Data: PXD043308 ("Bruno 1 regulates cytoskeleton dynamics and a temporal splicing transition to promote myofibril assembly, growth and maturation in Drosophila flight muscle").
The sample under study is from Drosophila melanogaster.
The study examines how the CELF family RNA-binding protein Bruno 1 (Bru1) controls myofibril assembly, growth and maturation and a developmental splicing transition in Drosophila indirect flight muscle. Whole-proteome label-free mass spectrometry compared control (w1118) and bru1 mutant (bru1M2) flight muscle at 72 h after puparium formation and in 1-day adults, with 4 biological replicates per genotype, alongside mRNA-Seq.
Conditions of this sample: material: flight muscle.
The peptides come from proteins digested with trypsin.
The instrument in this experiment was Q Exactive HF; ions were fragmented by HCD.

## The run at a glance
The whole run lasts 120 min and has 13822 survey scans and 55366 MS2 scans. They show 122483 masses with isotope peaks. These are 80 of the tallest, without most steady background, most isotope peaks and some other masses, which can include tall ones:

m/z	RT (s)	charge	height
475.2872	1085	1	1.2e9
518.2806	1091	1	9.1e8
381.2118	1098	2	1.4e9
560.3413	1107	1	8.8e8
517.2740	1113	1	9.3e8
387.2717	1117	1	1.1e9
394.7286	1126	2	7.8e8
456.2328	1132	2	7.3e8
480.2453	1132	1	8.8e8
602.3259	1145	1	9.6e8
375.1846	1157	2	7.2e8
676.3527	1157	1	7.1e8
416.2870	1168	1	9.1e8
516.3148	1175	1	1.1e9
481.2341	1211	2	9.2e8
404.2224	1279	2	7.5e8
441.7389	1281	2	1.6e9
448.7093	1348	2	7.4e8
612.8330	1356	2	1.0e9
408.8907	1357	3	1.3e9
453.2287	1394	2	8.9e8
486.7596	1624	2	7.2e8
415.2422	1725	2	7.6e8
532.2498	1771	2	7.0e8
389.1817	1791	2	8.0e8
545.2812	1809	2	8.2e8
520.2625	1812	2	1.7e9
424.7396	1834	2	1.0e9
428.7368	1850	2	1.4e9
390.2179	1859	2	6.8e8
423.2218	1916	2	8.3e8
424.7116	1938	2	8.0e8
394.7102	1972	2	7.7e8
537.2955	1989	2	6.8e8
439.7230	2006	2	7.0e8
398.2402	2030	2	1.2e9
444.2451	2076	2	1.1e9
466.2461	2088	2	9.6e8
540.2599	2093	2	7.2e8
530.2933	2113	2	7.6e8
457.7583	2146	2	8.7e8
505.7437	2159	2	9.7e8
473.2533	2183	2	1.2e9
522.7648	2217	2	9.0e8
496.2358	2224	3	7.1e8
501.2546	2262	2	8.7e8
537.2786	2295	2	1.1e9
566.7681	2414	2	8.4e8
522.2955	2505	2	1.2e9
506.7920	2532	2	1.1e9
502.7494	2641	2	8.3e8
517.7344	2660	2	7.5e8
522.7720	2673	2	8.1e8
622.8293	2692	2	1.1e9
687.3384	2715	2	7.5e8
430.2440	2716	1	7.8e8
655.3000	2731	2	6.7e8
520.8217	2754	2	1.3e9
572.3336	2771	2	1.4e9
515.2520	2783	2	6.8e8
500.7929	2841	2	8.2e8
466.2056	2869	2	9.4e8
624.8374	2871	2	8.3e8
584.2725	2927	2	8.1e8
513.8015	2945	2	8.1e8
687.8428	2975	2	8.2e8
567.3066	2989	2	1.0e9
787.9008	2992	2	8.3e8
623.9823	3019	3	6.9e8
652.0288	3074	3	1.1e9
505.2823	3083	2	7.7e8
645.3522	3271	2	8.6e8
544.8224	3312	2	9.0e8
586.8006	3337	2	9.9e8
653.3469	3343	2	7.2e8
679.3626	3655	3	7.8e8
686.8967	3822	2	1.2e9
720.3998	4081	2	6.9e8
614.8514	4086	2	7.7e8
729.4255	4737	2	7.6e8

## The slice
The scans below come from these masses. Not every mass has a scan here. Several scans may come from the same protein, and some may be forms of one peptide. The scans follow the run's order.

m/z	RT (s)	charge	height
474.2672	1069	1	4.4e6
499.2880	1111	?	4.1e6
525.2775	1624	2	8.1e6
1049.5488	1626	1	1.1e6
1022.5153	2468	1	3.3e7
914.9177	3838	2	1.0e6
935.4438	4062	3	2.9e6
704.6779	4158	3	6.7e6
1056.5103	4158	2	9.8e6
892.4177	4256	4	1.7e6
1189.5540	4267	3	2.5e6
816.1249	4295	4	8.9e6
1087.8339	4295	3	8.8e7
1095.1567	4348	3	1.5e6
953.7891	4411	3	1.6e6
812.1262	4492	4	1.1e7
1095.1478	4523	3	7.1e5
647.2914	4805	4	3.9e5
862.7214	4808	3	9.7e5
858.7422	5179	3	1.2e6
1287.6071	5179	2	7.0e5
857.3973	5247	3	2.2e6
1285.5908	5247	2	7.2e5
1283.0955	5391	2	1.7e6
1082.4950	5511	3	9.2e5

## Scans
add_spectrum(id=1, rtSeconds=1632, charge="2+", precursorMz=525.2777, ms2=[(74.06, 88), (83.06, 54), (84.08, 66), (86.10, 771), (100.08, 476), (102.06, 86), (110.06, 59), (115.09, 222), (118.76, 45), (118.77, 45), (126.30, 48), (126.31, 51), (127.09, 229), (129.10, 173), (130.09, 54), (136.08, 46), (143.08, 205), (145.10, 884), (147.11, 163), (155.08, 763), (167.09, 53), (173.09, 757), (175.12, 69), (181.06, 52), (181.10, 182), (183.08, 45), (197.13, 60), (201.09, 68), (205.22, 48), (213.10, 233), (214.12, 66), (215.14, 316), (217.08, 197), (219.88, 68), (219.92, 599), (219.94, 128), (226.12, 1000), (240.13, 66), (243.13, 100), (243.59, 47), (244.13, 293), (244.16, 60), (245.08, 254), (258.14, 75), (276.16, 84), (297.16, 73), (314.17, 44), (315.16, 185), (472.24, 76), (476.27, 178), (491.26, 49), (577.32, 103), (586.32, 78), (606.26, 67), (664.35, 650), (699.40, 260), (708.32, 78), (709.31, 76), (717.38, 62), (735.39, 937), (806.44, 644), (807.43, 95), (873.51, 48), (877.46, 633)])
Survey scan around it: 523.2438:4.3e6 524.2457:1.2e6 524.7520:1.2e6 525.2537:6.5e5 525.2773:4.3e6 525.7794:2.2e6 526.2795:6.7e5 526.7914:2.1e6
Ion assignments: imm T (74.06); imm K-NH3 (84.08); imm L/I (86.10); imm E (102.06); int. AA-CO (115.09); y1-H2O (129.10); y1-NH3 (130.09); int. AA (143.08); a2 (145.10); y1 (147.11); b2-H2O (155.08); b2 (173.09); int. AAA (214.12); int. LE-CO (215.14); b3-H2O (226.12); int. LE (243.13); b3 (244.13); y2-H2O (258.14); y2 (276.16); b4-H2O (297.16); b4 (315.16); y4 (476.27); y5 (577.32); y6 (664.35); y7-H2O (717.38); y7 (735.39); y8 (806.44); y9 (877.46)
Shortlist:
- ATAAASTSLEK (prob. 0.99)
From: Actin, indirect flight muscle (Act88F, P83967) (or a close relative)

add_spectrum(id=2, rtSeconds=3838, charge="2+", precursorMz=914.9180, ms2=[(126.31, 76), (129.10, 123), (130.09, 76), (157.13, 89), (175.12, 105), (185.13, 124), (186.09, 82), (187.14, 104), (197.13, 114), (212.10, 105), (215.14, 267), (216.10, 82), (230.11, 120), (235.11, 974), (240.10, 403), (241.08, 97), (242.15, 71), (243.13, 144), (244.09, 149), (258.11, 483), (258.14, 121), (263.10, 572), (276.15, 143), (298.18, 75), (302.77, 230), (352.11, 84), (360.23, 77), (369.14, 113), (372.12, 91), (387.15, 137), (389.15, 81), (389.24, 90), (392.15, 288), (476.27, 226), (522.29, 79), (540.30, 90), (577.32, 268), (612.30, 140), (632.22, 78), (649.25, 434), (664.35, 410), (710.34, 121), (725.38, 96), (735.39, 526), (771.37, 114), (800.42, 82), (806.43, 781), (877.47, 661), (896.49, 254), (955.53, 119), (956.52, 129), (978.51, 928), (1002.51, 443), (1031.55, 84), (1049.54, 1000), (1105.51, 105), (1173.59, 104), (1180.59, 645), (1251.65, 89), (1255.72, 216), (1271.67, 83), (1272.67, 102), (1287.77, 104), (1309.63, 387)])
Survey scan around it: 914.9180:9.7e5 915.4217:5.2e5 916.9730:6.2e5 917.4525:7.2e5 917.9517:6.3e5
Against scan 1, the neutral mass is about 779.28 Da heavier. Shared peaks include scan 1's y2, y4, y5, y6, y7, y8 and y9.
Ion assignments: y1-H2O (129.10); y1-NH3 (130.09); int. AAS-H2O (212.10); int. LE-CO (215.14); int. AAS (230.11); a2 (235.11); int. EQ-H2O (240.10); int. LE (243.13); int. EQ (258.11); y2-H2O (258.14); b2 (263.10); y2 (276.15); int. EQE-H2O (369.14); int. EQE (387.15); int. QEM (389.15); y3 (389.24); b3 (392.15); y4 (476.27); y5 (577.32); b5-NH3 (632.22); b5 (649.25); y6 (664.35); y14-H2O^2 (710.34); y7 (735.39); y8 (806.43); y9 (877.47); y10 (978.51); y11-H2O (1031.55); y11 (1049.54); y12 (1180.59); y13 (1309.63)
Shortlist:
- DFEQEMATAAASTSLEK (prob. 0.99)
From: Actin, indirect flight muscle (Act88F, P83967) (or a close relative)

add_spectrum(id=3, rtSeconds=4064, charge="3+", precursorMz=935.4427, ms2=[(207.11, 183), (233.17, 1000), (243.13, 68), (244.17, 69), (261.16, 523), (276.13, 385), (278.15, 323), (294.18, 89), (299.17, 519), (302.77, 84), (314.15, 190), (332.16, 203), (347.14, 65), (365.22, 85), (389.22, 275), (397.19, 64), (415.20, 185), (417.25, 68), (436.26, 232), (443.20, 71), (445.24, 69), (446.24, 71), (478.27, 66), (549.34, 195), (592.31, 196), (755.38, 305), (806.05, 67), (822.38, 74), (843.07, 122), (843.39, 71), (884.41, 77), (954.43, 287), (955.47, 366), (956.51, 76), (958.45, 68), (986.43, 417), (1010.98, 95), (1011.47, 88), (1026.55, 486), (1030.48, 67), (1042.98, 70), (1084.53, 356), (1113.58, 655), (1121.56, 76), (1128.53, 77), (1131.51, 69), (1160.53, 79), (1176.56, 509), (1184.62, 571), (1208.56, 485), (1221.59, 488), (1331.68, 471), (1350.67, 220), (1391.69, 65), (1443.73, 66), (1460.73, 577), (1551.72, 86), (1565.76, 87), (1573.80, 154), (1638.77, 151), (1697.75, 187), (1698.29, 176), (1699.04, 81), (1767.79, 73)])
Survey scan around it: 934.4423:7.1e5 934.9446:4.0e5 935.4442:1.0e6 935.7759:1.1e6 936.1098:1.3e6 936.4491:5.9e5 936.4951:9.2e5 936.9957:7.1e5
Ion assignments: a2 (233.17); b2 (261.16); y2 (278.15); int. PSF-H2O (314.15); int. PSF (332.16); b3 (389.22); int. PSFL (445.24); y4 (478.27); y5 (592.31); y6 (755.38); y15^2 (884.41); y17-CH4SO^2 (954.43); y8 (955.47); y17^2 (986.43); y18-CH4SO^2 (1010.98); y18^2 (1042.98); y9 (1084.53); y21^2 (1208.56); y10 (1221.59); y12 (1391.69); y13 (1551.72); y14 (1638.77); y15 (1767.79)
Shortlist:
- LFQPSFLGM(+15.99)ESC(+57.02)GIHETVYNSIMK (prob. 0.99)
From: Actin, indirect flight muscle (Act88F, P83967) (or a close relative)

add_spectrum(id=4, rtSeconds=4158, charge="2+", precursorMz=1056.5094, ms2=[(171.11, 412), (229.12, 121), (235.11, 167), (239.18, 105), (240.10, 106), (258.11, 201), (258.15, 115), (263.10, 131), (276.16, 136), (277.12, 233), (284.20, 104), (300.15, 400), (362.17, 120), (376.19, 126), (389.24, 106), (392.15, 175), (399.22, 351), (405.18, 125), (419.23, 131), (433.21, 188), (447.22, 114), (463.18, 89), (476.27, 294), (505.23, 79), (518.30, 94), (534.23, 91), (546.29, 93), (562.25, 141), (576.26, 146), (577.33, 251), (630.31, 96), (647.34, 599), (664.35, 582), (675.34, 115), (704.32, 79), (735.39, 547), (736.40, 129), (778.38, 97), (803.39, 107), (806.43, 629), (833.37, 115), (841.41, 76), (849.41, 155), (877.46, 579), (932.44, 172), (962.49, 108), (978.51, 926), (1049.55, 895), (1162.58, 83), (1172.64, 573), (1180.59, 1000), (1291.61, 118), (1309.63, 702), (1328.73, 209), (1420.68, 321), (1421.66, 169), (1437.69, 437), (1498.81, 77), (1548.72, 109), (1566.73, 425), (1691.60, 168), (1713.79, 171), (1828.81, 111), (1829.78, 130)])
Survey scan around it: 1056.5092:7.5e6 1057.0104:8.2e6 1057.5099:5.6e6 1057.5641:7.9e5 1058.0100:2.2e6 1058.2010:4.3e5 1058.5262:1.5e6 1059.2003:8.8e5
Relative to scan 2, this peptide measures about 283.18 Da heavier. Recurring here: scan 2's y6, y7, y8, y9, y10, y11, y12 and y13. Moved by the same mass: that scan's b2 to 546.29 (b5 here), b3 to 675.34 (b6 here), b5 to 932.44 (b8 here).
Ion assignments: b2 (171.11); int. LD (229.12); int. DF-CO (235.11); int. EQ-H2O (240.10); int. EQ (258.11); y2-H2O (258.15); int. DF (263.10); y2 (276.16); int. FE (277.12); b3 (284.20); int. ALD (300.15); int. LDF (376.19); y3 (389.24); int. DFE (392.15); b4 (399.22); int. FEQ (405.18); int. ALDF (447.22); y4 (476.27); int. LDFE (505.23); a5 (518.30); b5 (546.29); y5 (577.33); a6 (647.34); y6 (664.35); b6 (675.34); y7 (735.39); b7 (803.39); y8 (806.43); y9 (877.46); b8 (932.44); y10 (978.51); y11 (1049.55); y12-H2O (1162.58); y12 (1180.59); y13-H2O (1291.61); y13 (1309.63); y14-NH3 (1420.68); y14 (1437.69); y15-H2O (1548.72); y15 (1566.73); y16 (1713.79); y17 (1828.81)
Shortlist:
- VALDFEQEMATAAASTSLEK (prob. 0.99)
From: Actin, indirect flight muscle (Act88F, P83967) (or a close relative)

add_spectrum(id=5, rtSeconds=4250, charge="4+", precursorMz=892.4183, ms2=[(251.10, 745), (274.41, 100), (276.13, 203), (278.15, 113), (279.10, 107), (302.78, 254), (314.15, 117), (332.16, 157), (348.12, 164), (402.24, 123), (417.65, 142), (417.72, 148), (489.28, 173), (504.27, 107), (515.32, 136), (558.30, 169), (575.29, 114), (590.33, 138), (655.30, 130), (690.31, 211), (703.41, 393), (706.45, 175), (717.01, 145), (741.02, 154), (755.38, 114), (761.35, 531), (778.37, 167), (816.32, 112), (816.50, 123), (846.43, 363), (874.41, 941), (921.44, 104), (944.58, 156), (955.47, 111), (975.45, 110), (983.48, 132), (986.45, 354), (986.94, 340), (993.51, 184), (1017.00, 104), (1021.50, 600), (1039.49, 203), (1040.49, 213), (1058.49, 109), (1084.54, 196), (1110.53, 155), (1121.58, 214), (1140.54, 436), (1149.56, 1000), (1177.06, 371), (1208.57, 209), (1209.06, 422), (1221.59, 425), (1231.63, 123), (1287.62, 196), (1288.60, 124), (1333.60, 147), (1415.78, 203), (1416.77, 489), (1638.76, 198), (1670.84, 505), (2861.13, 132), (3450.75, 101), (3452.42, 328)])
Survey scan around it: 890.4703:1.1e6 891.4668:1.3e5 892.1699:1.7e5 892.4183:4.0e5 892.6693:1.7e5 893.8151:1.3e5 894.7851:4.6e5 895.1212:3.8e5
Ion assignments: y2 (278.15); int. PSF-H2O (314.15); int. PSF (332.16); int. PEALF (558.30); b9^2 (575.29); b5 (690.31); y6 (755.38); b6 (761.35); a7 (846.43); b7 (874.41); y8 (955.47); y17^2 (986.45); a8 (993.51); b8 (1021.50); y9 (1084.54); b9 (1149.56); y21^2 (1208.57); y21^2+i (1209.06); y10 (1221.59); y14 (1638.76)
Shortlist:
- FRC(+57.02)PEALFQPSFLGM(+15.99)ESC(+57.02)GIHETVYNSIMK picked at isotope +2 (prob. 0.90)
From: Actin, indirect flight muscle (Act88F, P83967)

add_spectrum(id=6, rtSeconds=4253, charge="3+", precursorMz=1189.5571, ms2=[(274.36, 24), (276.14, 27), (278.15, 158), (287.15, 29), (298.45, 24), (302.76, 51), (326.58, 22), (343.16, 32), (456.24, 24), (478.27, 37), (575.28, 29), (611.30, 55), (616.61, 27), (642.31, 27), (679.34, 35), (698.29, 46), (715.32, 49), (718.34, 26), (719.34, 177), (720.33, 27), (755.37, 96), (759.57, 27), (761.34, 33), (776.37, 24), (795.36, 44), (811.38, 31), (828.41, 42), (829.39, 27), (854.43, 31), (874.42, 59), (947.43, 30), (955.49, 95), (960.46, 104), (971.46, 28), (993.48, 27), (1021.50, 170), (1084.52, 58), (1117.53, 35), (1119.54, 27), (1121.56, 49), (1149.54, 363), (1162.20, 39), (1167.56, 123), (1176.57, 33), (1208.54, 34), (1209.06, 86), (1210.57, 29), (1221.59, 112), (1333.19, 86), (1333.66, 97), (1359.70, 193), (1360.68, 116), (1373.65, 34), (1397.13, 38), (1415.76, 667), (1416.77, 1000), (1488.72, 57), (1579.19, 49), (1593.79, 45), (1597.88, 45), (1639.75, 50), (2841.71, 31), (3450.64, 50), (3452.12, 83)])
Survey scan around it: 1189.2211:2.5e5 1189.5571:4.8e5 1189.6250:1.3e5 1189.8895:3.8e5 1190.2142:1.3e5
Ion assignments: y2 (278.15); b2-NH3 (287.15); y4 (478.27); b9^2 (575.28); y10^2 (611.30); y6 (755.37); b6 (761.34); y13^2 (776.37); y14-NH3^2 (811.38); y7 (854.43); b7 (874.42); y8 (955.49); b8 (1021.50); y9 (1084.52); a9 (1121.56); b9 (1149.54); precursor-CH4SO^3 (1167.56); y21^2 (1208.54); y10 (1221.59); b11 (1333.66); b24-NH3^2 (1397.13); b27-NH3^2 (1579.19); b13 (1593.79)
Shortlist:
- FRC(+57.02)PEALFQPSFLGM(+15.99)ESC(+57.02)GIHETVYNSIMK picked at isotope +2 (prob. 0.90)
From: Actin, indirect flight muscle (Act88F, P83967)

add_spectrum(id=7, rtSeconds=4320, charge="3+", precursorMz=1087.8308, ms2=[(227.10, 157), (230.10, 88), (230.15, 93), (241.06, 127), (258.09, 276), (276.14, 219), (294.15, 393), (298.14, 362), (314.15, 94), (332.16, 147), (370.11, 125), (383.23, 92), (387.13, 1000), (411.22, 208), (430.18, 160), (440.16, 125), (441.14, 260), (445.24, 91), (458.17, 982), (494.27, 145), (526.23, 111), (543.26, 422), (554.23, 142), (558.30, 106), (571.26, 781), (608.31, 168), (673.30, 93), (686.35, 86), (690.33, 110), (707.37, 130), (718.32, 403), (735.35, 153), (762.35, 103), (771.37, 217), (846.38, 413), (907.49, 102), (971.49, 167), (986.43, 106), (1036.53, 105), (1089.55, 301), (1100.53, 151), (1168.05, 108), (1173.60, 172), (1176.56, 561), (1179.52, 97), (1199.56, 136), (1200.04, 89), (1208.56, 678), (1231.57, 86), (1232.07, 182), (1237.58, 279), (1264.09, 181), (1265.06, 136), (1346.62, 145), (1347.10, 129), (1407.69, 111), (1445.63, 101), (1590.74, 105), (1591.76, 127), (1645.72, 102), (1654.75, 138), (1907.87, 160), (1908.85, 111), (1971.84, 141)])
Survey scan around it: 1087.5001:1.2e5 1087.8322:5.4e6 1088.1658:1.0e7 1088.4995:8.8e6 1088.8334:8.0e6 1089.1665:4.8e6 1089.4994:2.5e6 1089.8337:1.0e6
Relative to scan 3, the neutral mass is about 457.16 Da heavier. Shared peaks include scan 3's y17^2 and y21^2. Moved by the same mass: scan 3's b2 to 718.32 (b6 here), b3 to 846.38 (b7 here).
Ion assignments: int. PE (227.10); a2 (230.10); y2-CH4SO (230.15); b2 (258.09); y2-H2O (276.14); y2 (294.15); int. PEA (298.14); int. PSF-H2O (314.15); int. PSF (332.16); b3 (387.13); int. PEAL (411.22); a4 (430.18); b4-H2O (440.16); int. PSFL (445.24); b4 (458.17); y4 (494.27); a5 (543.26); b5 (571.26); y5 (608.31); int. PEALFQ (686.35); a6 (690.33); y6-CH4SO (707.37); b6 (718.32); y6 (771.37); b7 (846.38); y8-CH4SO (907.49); y8 (971.49); y17^2 (986.43); y9-CH4SO (1036.53); y9 (1100.53); y21-CH4SO^2 (1176.56); y21-H2O^2 (1199.56); y21-NH3^2 (1200.04); y21^2 (1208.56); y10 (1237.58); y22-NH3^2 (1264.09); y12 (1407.69); y14 (1654.75); y17-CH4SO (1907.87); y17 (1971.84)
Shortlist:
- C(+57.02)PEALFQPSFLGMESC(+57.02)GIHETVYNSIM(+15.99)K (prob. 0.99)
From: Actin, indirect flight muscle (Act88F, P83967)

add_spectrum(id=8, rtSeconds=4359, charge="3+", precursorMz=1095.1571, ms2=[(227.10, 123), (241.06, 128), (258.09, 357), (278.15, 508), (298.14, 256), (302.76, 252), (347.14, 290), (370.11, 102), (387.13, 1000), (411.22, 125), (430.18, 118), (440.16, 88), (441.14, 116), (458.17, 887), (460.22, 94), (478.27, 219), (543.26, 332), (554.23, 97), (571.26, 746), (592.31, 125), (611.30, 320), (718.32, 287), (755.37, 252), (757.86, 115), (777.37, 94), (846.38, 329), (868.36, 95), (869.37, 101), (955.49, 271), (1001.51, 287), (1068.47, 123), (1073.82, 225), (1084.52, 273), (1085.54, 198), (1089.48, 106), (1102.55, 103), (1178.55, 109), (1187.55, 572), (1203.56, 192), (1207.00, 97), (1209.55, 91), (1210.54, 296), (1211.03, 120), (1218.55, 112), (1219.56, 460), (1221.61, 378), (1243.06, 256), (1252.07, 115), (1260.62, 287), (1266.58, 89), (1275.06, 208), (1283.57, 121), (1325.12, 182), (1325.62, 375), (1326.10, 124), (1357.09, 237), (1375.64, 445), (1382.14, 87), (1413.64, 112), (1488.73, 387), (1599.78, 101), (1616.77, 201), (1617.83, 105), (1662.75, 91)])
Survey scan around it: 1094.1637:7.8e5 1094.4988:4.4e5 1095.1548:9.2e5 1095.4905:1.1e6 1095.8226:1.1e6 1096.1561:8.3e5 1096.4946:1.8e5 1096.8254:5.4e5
Ion assignments: int. PE (227.10); b2 (258.09); y2 (278.15); int. PEA (298.14); b3 (387.13); int. PEAL (411.22); a4 (430.18); b4-H2O (440.16); b4 (458.17); y4 (478.27); a5 (543.26); b5 (571.26); y5 (592.31); y10^2 (611.30); b6 (718.32); y6 (755.37); b7 (846.38); y8 (955.49); precursor-CH4SO^3 (1073.82); y9 (1084.52); precursor-NH3^3 (1089.48); y10-H2O (1203.56); b21-NH3^2 (1207.00); y21-H2O^2 (1210.54); y21-NH3^2 (1211.03); y21^2 (1219.56); y10 (1221.61); y22-NH3^2 (1275.06); y22^2 (1283.57); y23^2 (1357.09); y24^2 (1413.64)
Shortlist:
- C(+57.02)PEALFQPSFLGM(+15.99)ESC(+57.02)GIHETVYNSIMK plus a sodium ion in place of a proton (+21.982 Da), site not determined (prob. 0.40)
- anything else (prob. 0.60)
From: Actin, indirect flight muscle (Act88F, P83967), if the peptide is right

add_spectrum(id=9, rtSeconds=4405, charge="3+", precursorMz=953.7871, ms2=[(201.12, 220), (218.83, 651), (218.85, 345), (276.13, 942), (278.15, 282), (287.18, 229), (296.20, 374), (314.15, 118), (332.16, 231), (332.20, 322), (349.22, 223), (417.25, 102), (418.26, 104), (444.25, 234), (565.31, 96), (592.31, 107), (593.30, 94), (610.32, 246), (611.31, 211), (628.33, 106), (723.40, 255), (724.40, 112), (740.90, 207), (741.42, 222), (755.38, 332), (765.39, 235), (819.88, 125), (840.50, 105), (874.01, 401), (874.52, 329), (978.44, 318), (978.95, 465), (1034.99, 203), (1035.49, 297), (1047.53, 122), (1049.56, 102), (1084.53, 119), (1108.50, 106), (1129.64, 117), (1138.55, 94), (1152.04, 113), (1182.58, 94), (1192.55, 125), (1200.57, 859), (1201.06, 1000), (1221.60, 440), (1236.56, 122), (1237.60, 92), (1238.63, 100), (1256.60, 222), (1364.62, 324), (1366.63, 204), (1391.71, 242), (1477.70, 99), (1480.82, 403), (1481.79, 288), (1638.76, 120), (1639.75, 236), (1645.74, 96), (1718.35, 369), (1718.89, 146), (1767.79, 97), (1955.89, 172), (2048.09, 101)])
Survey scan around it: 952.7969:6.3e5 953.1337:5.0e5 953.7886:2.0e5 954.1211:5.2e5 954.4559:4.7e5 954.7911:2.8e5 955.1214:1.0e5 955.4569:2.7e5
Compared with scan 3, this peptide measures about 55.03 Da heavier. Recurring here: scan 3's y2, y5, y6, y9, y12 and y15.
Ion assignments: y2 (278.15); int. PSF (332.16); b3 (332.20); y5 (592.31); y10^2 (611.31); y6 (755.38); y14^2 (819.88); y17^2 (978.44); y17^2+i (978.95); y18^2 (1034.99); y9 (1084.53); y19^2 (1108.50); y20^2 (1152.04); y21^2 (1200.57); b11 (1221.60); y12 (1391.71); b15 (1638.76); b15+i (1639.75); y15 (1767.79); y17 (1955.89)
Shortlist:
- ALFQPSFLGMESC(+57.02)GIHETVYNSIMK (prob. 0.99)
From: Actin, indirect flight muscle (Act88F, P83967)

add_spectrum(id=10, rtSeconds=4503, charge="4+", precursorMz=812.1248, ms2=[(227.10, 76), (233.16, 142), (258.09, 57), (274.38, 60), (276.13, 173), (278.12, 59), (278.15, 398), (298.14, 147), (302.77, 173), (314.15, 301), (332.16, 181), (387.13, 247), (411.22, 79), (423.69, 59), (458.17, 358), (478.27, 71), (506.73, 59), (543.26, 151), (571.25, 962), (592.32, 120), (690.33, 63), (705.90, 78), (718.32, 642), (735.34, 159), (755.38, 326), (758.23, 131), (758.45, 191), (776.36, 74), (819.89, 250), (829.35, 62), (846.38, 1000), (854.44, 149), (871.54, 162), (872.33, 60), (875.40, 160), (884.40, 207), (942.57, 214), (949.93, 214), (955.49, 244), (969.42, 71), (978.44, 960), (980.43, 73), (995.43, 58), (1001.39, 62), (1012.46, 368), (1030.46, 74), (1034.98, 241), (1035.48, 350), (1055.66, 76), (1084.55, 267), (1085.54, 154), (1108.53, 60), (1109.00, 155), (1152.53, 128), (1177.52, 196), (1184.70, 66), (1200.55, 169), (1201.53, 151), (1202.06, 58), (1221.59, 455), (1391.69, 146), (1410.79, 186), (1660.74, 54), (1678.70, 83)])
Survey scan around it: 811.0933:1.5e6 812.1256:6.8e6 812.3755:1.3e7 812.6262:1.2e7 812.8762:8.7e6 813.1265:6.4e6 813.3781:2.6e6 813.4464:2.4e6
Against scan 7, the neutral mass is about 16.00 Da lighter. The peaks in common include scan 7's b2, b3, b4, b5, b6 and b7. Moved by the same mass: that scan's y2 to 278.15, y4 to 478.27, y5 to 592.32, y6 to 755.38, y8 to 955.49.
Ion assignments: int. PE (227.10); b2 (258.09); int. FQ (276.13); y2 (278.15); int. PEA (298.14); int. PSF-H2O (314.15); int. PSF (332.16); b3 (387.13); int. PEAL (411.22); b4 (458.17); y4 (478.27); a5 (543.26); b5 (571.25); y5 (592.32); y18^3 (690.33); b6 (718.32); y6 (755.38); y13^2 (776.36); y14^2 (819.89); b7-NH3 (829.35); b7 (846.38); y7 (854.44); y15-H2O^2 (875.40); y15^2 (884.40); y16^2 (949.93); y8 (955.49); y17-H2O^2 (969.42); y17^2 (978.44); b9-H2O (1012.46); b9 (1030.46); y18^2 (1034.98); y18^2+i (1035.48); y9 (1084.55); y19^2 (1108.53); b10 (1177.52); y21^2 (1200.55); y10 (1221.59); y12 (1391.69)
Shortlist:
- C(+57.02)PEALFQPSFLGMESC(+57.02)GIHETVYNSIMK (prob. 0.98)
From: Actin, indirect flight muscle (Act88F, P83967)

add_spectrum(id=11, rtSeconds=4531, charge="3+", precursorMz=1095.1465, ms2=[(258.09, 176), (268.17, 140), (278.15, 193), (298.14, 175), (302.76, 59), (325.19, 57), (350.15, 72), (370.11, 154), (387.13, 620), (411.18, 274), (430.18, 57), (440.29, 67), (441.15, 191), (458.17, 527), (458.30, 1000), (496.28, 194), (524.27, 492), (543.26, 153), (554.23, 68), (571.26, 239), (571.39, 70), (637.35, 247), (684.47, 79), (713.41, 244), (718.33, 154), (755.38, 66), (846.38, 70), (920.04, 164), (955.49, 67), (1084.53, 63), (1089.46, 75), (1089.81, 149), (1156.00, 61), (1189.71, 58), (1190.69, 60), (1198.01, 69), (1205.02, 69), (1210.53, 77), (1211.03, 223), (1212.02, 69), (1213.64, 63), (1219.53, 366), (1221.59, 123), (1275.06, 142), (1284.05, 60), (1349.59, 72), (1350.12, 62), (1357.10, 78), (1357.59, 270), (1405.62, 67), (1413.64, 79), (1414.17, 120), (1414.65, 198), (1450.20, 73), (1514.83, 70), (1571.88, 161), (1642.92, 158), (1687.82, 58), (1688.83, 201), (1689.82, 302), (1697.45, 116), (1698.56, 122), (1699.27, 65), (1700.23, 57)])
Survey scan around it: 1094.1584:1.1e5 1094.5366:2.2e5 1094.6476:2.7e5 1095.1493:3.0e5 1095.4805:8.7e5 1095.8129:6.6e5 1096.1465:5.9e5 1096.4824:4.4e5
Ion assignments: b2 (258.09); y2 (278.15); int. PEA (298.14); b3 (387.13); a4 (430.18); b4 (458.17); a5 (543.26); b5 (571.26); b6 (718.33); y6 (755.38); b7 (846.38); y8 (955.49); y9 (1084.53); precursor-NH3^3 (1089.46); y21-H2O^2 (1210.53); y21-NH3^2 (1211.03); y21^2 (1219.53); y10 (1221.59); y22-NH3^2 (1275.06); y23^2 (1357.10); y24^2 (1413.64)
Shortlist:
- C(+57.02)PEALFQPSFLGMESC(+57.02)GIHETVYNSIMK plus a calcium ion in place of two protons (+37.947 Da), site not determined (prob. 0.40)
- anything else (prob. 0.60)
From: Actin, indirect flight muscle (Act88F, P83967), if the peptide is right

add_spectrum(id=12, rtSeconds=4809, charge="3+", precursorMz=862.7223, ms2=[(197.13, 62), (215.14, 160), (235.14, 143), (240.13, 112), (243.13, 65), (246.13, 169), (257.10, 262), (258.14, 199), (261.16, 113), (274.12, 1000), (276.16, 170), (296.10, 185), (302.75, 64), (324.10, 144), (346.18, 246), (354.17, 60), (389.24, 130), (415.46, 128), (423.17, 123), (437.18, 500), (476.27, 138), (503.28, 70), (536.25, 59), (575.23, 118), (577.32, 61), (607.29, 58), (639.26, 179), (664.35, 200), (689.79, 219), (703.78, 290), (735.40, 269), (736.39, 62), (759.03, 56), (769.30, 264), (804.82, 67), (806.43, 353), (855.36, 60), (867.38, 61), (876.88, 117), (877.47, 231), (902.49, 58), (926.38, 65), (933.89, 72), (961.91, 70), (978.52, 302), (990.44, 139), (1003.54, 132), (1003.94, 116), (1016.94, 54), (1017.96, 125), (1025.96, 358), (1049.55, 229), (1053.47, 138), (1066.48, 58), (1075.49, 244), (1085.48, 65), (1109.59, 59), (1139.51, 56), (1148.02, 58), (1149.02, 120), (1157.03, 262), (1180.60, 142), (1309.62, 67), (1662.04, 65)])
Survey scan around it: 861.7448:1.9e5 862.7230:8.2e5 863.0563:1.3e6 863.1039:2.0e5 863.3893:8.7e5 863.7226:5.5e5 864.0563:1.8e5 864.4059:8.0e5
Against scan 4, the neutral mass is about 474.14 Da heavier. The peaks in common include scan 4's y6, y7, y8, y9, y10, y11, y12 and y13.
Ion assignments: int. LE-CO (215.14); int. LE (243.13); a2 (246.13); y2-H2O (258.14); b2 (274.12); y2 (276.16); int. C(+57.02)Y-CO (296.10); int. C(+57.02)Y (324.10); y3 (389.24); int. C(+57.02)YV (423.17); b3 (437.18); y4 (476.27); b4 (536.25); y5 (577.32); b5 (607.29); y6 (664.35); y7 (735.40); y8 (806.43); y9 (877.47); y17^2 (933.89); y10 (978.52); y18^2 (990.44); y19-H2O^2 (1016.94); y19^2 (1025.96); y11 (1049.55); y20-H2O^2 (1066.48); y20^2 (1075.49); y21-H2O^2 (1148.02); y21^2 (1157.03); y12 (1180.60); y13 (1309.62)
Shortlist:
- LC(+57.02)YVALDFEQEMATAAASTSLEK with a potassium ion in place of a proton (+37.956 Da); the site is not settled (prob. 0.90)
From: Actin, indirect flight muscle (Act88F, P83967) (or a close relative)

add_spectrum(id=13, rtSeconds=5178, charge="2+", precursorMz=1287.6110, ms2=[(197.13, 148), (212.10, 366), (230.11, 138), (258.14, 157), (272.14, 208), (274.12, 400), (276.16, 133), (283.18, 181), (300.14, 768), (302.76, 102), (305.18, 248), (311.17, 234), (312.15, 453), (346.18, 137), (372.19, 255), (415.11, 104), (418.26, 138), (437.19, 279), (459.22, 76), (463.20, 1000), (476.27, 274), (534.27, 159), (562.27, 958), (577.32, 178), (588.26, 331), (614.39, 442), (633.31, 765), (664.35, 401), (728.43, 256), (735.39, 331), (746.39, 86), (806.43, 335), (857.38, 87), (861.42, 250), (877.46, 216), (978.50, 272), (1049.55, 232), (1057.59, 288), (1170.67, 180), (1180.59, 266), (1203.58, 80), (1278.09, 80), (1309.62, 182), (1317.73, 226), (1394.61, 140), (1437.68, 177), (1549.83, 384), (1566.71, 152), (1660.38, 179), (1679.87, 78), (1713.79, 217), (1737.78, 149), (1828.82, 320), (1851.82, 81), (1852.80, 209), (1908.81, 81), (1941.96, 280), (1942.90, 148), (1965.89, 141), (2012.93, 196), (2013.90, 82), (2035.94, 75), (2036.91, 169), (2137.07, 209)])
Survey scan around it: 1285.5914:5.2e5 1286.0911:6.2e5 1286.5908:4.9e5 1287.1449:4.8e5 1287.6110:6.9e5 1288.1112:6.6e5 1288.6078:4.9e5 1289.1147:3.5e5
Relative to scan 12, the neutral mass is about 11.94 Da lighter. Recurring here: scan 12's y6, y7, y8, y9, y10, y11, y12 and y13.
Ion assignments: int. AAS-H2O (212.10); int. AAS (230.11); y2-H2O (258.14); a2 (272.14); y2 (276.16); b2 (300.14); b3 (463.20); y4 (476.27); a4 (534.27); b4 (562.27); y5 (577.32); b5 (633.31); y6 (664.35); y7 (735.39); b6 (746.39); y8 (806.43); b7 (861.42); y9 (877.46); y10 (978.50); y11 (1049.55); y12 (1180.59); y13 (1309.62); b11 (1394.61); y14 (1437.68); y15 (1566.71); y16 (1713.79); y17 (1828.82); y19 (2012.93)
Shortlist:
- (+26.02)-LC(+57.02)YVALDFEQEMATAAASTSLEK (prob. 0.90)
From: Actin, indirect flight muscle (Act88F, P83967) (or a close relative)

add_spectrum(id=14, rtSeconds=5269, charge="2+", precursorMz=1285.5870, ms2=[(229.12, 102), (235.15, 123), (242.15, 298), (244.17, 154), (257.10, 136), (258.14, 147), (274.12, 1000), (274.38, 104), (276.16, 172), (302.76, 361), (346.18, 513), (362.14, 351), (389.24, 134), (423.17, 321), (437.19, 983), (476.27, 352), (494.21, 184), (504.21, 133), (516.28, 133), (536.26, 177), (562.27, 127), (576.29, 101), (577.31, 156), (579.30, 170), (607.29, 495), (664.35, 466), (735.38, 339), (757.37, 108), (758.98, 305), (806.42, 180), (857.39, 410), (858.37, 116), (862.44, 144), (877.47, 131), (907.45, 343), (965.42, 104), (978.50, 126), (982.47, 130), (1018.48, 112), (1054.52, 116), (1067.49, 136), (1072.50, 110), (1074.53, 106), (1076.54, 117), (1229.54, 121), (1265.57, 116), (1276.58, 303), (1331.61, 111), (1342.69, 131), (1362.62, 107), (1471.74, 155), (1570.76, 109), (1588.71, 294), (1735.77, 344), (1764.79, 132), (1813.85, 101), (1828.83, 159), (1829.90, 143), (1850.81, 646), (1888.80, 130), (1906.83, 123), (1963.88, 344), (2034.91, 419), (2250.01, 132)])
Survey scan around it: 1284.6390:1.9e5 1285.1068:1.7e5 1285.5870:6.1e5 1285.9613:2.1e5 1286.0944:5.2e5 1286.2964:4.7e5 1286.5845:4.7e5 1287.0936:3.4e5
Against scan 13, the neutral mass is about 4.05 Da lighter. The peaks in common include that scan's y2, y4, y5, y6, y7, y8, y9 and y10.
Ion assignments: int. LD (229.12); y2-H2O (258.14); b2 (274.12); y2 (276.16); y3 (389.24); int. C(+57.02)YV (423.17); b3 (437.19); y4 (476.27); int. C(+57.02)YVA (494.21); b4 (536.26); y5 (577.31); a5 (579.30); b5 (607.29); y6 (664.35); y7 (735.38); y8 (806.42); y9 (877.47); y10 (978.50); b8 (982.47); y20^2 (1067.49); precursor-H2O^2 (1276.58); y13 (1331.61); y15 (1588.71); y16 (1735.77); b15 (1764.79); y17 (1850.81); b17-H2O (1888.80); b17 (1906.83); y18 (1963.88); y19 (2034.91)
Shortlist:
- LC(+57.02)YVALDFEQEMATAAASTSLEK with a sodium ion in place of a proton (+21.982 Da); the site is not settled (prob. 0.90)
From: Actin, indirect flight muscle (Act88F, P83967) (or a close relative)

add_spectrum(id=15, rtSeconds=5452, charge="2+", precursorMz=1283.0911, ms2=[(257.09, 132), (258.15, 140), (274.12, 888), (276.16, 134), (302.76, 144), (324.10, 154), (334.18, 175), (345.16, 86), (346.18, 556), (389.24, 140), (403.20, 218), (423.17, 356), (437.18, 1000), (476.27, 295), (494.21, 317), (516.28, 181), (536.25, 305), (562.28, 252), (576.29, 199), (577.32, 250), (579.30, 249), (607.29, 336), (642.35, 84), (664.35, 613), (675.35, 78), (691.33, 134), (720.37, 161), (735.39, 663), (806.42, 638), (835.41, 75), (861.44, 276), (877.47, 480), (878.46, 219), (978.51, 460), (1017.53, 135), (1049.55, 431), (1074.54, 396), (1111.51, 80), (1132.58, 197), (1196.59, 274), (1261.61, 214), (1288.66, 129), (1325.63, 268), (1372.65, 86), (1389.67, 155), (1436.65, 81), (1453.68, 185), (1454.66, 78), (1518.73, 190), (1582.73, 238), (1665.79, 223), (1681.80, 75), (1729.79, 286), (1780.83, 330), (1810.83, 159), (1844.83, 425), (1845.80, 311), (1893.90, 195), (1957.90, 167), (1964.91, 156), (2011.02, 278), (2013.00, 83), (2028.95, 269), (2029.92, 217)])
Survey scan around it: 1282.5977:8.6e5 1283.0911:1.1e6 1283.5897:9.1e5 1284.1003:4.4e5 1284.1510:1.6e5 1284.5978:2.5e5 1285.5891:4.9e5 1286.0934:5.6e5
Ion assignments: y2-H2O (258.15); b2 (274.12); y2 (276.16); int. C(+57.02)Y (324.10); int. YVA (334.18); y3 (389.24); int. C(+57.02)YV (423.17); b3 (437.18); y4 (476.27); int. C(+57.02)YVA (494.21); b4 (536.25); y5 (577.32); a5 (579.30); b5 (607.29); y6 (664.35); b6 (720.37); y7 (735.39); y8 (806.42); b7 (835.41); y9 (877.47); y10 (978.51); y11 (1049.55); b9 (1111.51); y12-CH4SO (1132.58); y12 (1196.59); y13 (1325.63); y14-NH3 (1436.65); y14 (1453.68); y15-CH4SO (1518.73); y15 (1582.73); y16-CH4SO (1665.79); y16 (1729.79); y17-CH4SO (1780.83); y17 (1844.83); y18-CH4SO (1893.90); y18 (1957.90); y19 (2028.95)
Shortlist:
- LC(+57.02)YVALDFEQEM(+15.99)ATAAASTSLEK picked at isotope +1 (prob. 0.90)
From: Actin, indirect flight muscle (Act88F, P83967) (or a close relative)

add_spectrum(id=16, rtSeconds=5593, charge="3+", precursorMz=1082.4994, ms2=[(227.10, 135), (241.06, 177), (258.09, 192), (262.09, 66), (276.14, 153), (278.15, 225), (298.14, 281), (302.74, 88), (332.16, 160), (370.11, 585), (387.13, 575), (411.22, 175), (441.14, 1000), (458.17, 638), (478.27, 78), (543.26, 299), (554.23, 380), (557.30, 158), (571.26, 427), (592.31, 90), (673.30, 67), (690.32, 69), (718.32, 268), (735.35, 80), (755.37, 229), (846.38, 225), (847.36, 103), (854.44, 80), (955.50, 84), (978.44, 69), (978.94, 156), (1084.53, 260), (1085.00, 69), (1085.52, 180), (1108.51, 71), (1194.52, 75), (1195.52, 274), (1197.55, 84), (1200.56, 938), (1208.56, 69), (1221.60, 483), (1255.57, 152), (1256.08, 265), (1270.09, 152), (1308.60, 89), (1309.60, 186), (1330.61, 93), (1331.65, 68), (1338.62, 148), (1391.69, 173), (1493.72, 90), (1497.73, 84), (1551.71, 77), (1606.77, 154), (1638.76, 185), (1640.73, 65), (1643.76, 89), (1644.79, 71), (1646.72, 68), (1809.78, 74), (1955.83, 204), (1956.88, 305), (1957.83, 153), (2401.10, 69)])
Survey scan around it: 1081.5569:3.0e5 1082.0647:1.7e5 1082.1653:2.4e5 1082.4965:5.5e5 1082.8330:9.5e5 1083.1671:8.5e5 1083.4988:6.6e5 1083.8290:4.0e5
Same neutral mass as scan 10, in a different charge state, but 18 min later. The peaks in common include scan 10's y7, y8, y9, y10, y12, y17^2, y19^2 and y21^2.
Ion assignments: int. PE (227.10); b2 (258.09); int. FQ (276.14); y2 (278.15); int. PEA (298.14); int. PSF (332.16); b3 (387.13); int. PEAL (411.22); b4 (458.17); y4 (478.27); a5 (543.26); b5 (571.26); y5 (592.31); a6 (690.32); b6 (718.32); y6 (755.37); b7 (846.38); y7 (854.44); y8 (955.50); y17^2 (978.44); y17^2+i (978.94); y9 (1084.53); y19^2 (1108.51); y21^2 (1200.56); y10 (1221.60); y22-H2O^2 (1255.57); y22-NH3^2 (1256.08); b12-NH3 (1330.61); y12 (1391.69); y13 (1551.71); y14 (1638.76)
Shortlist:
- C(+57.02)PEALFQPSFLGMESC(+57.02)GIHETVYNSIMK (prob. 0.99)
From: Actin, indirect flight muscle (Act88F, P83967)

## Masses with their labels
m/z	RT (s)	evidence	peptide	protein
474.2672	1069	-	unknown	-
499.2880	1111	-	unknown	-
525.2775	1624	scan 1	ATAAASTSLEK	Act88F (or a close relative)
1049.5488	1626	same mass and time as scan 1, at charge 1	ATAAASTSLEK	Act88F (or a close relative)
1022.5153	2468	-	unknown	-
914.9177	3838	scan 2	DFEQEMATAAASTSLEK	Act88F (or a close relative)
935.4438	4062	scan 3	LFQPSFLGM(+15.99)ESC(+57.02)GIHETVYNSIMK	Act88F (or a close relative)
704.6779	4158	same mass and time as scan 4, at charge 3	VALDFEQEMATAAASTSLEK	Act88F (or a close relative)
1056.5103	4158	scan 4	VALDFEQEMATAAASTSLEK	Act88F (or a close relative)
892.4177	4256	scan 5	FRC(+57.02)PEALFQPSFLGM(+15.99)ESC(+57.02)GIHETVYNSIMK picked at isotope +2	Act88F
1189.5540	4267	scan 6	FRC(+57.02)PEALFQPSFLGM(+15.99)ESC(+57.02)GIHETVYNSIMK picked at isotope +2	Act88F
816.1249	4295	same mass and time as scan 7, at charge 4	C(+57.02)PEALFQPSFLGMESC(+57.02)GIHETVYNSIM(+15.99)K	Act88F
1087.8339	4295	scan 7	C(+57.02)PEALFQPSFLGMESC(+57.02)GIHETVYNSIM(+15.99)K	Act88F
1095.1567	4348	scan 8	C(+57.02)PEALFQPSFLGM(+15.99)ESC(+57.02)GIHETVYNSIMK with a sodium ion in place of a proton (+21.982 Da) (unlocalised) (only a guess)	Act88F, if the peptide is right
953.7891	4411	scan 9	ALFQPSFLGMESC(+57.02)GIHETVYNSIMK	Act88F
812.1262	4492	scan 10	C(+57.02)PEALFQPSFLGMESC(+57.02)GIHETVYNSIMK	Act88F
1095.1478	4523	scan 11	C(+57.02)PEALFQPSFLGMESC(+57.02)GIHETVYNSIMK with a calcium ion in place of two protons (+37.947 Da); the site is not settled (only a guess)	Act88F, if the peptide is right
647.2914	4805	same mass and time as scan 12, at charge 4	LC(+57.02)YVALDFEQEMATAAASTSLEK and a potassium ion in place of a proton (+37.956 Da), position not fixed by the fragments	Act88F (or a close relative)
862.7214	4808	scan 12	LC(+57.02)YVALDFEQEMATAAASTSLEK plus a potassium ion in place of a proton (+37.956 Da), site not determined	Act88F (or a close relative)
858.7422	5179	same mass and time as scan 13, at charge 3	(+26.02)-LC(+57.02)YVALDFEQEMATAAASTSLEK	Act88F (or a close relative)
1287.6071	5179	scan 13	(+26.02)-LC(+57.02)YVALDFEQEMATAAASTSLEK	Act88F (or a close relative)
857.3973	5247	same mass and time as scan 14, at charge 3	LC(+57.02)YVALDFEQEMATAAASTSLEK + a sodium ion in place of a proton (+21.982 Da) (site open)	Act88F (or a close relative)
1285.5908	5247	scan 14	LC(+57.02)YVALDFEQEMATAAASTSLEK with a sodium ion in place of a proton (+21.982 Da) (unlocalised)	Act88F (or a close relative)
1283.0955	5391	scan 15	LC(+57.02)YVALDFEQEM(+15.99)ATAAASTSLEK picked at isotope +1	Act88F (or a close relative)
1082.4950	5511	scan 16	C(+57.02)PEALFQPSFLGMESC(+57.02)GIHETVYNSIMK	Act88F

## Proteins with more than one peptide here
- Scans 1, 2, 3, 4, 5, 6, 7, 9, 10, 12, 13, 14, 15 and 16: 8 peptides of Actin, indirect flight muscle (Act88F, P83967). These scans cover residues 217-239 and 256-285 of its 376 residues. 5 of the peptides could also come from a close relative. Scans 8 and 11 may belong here too.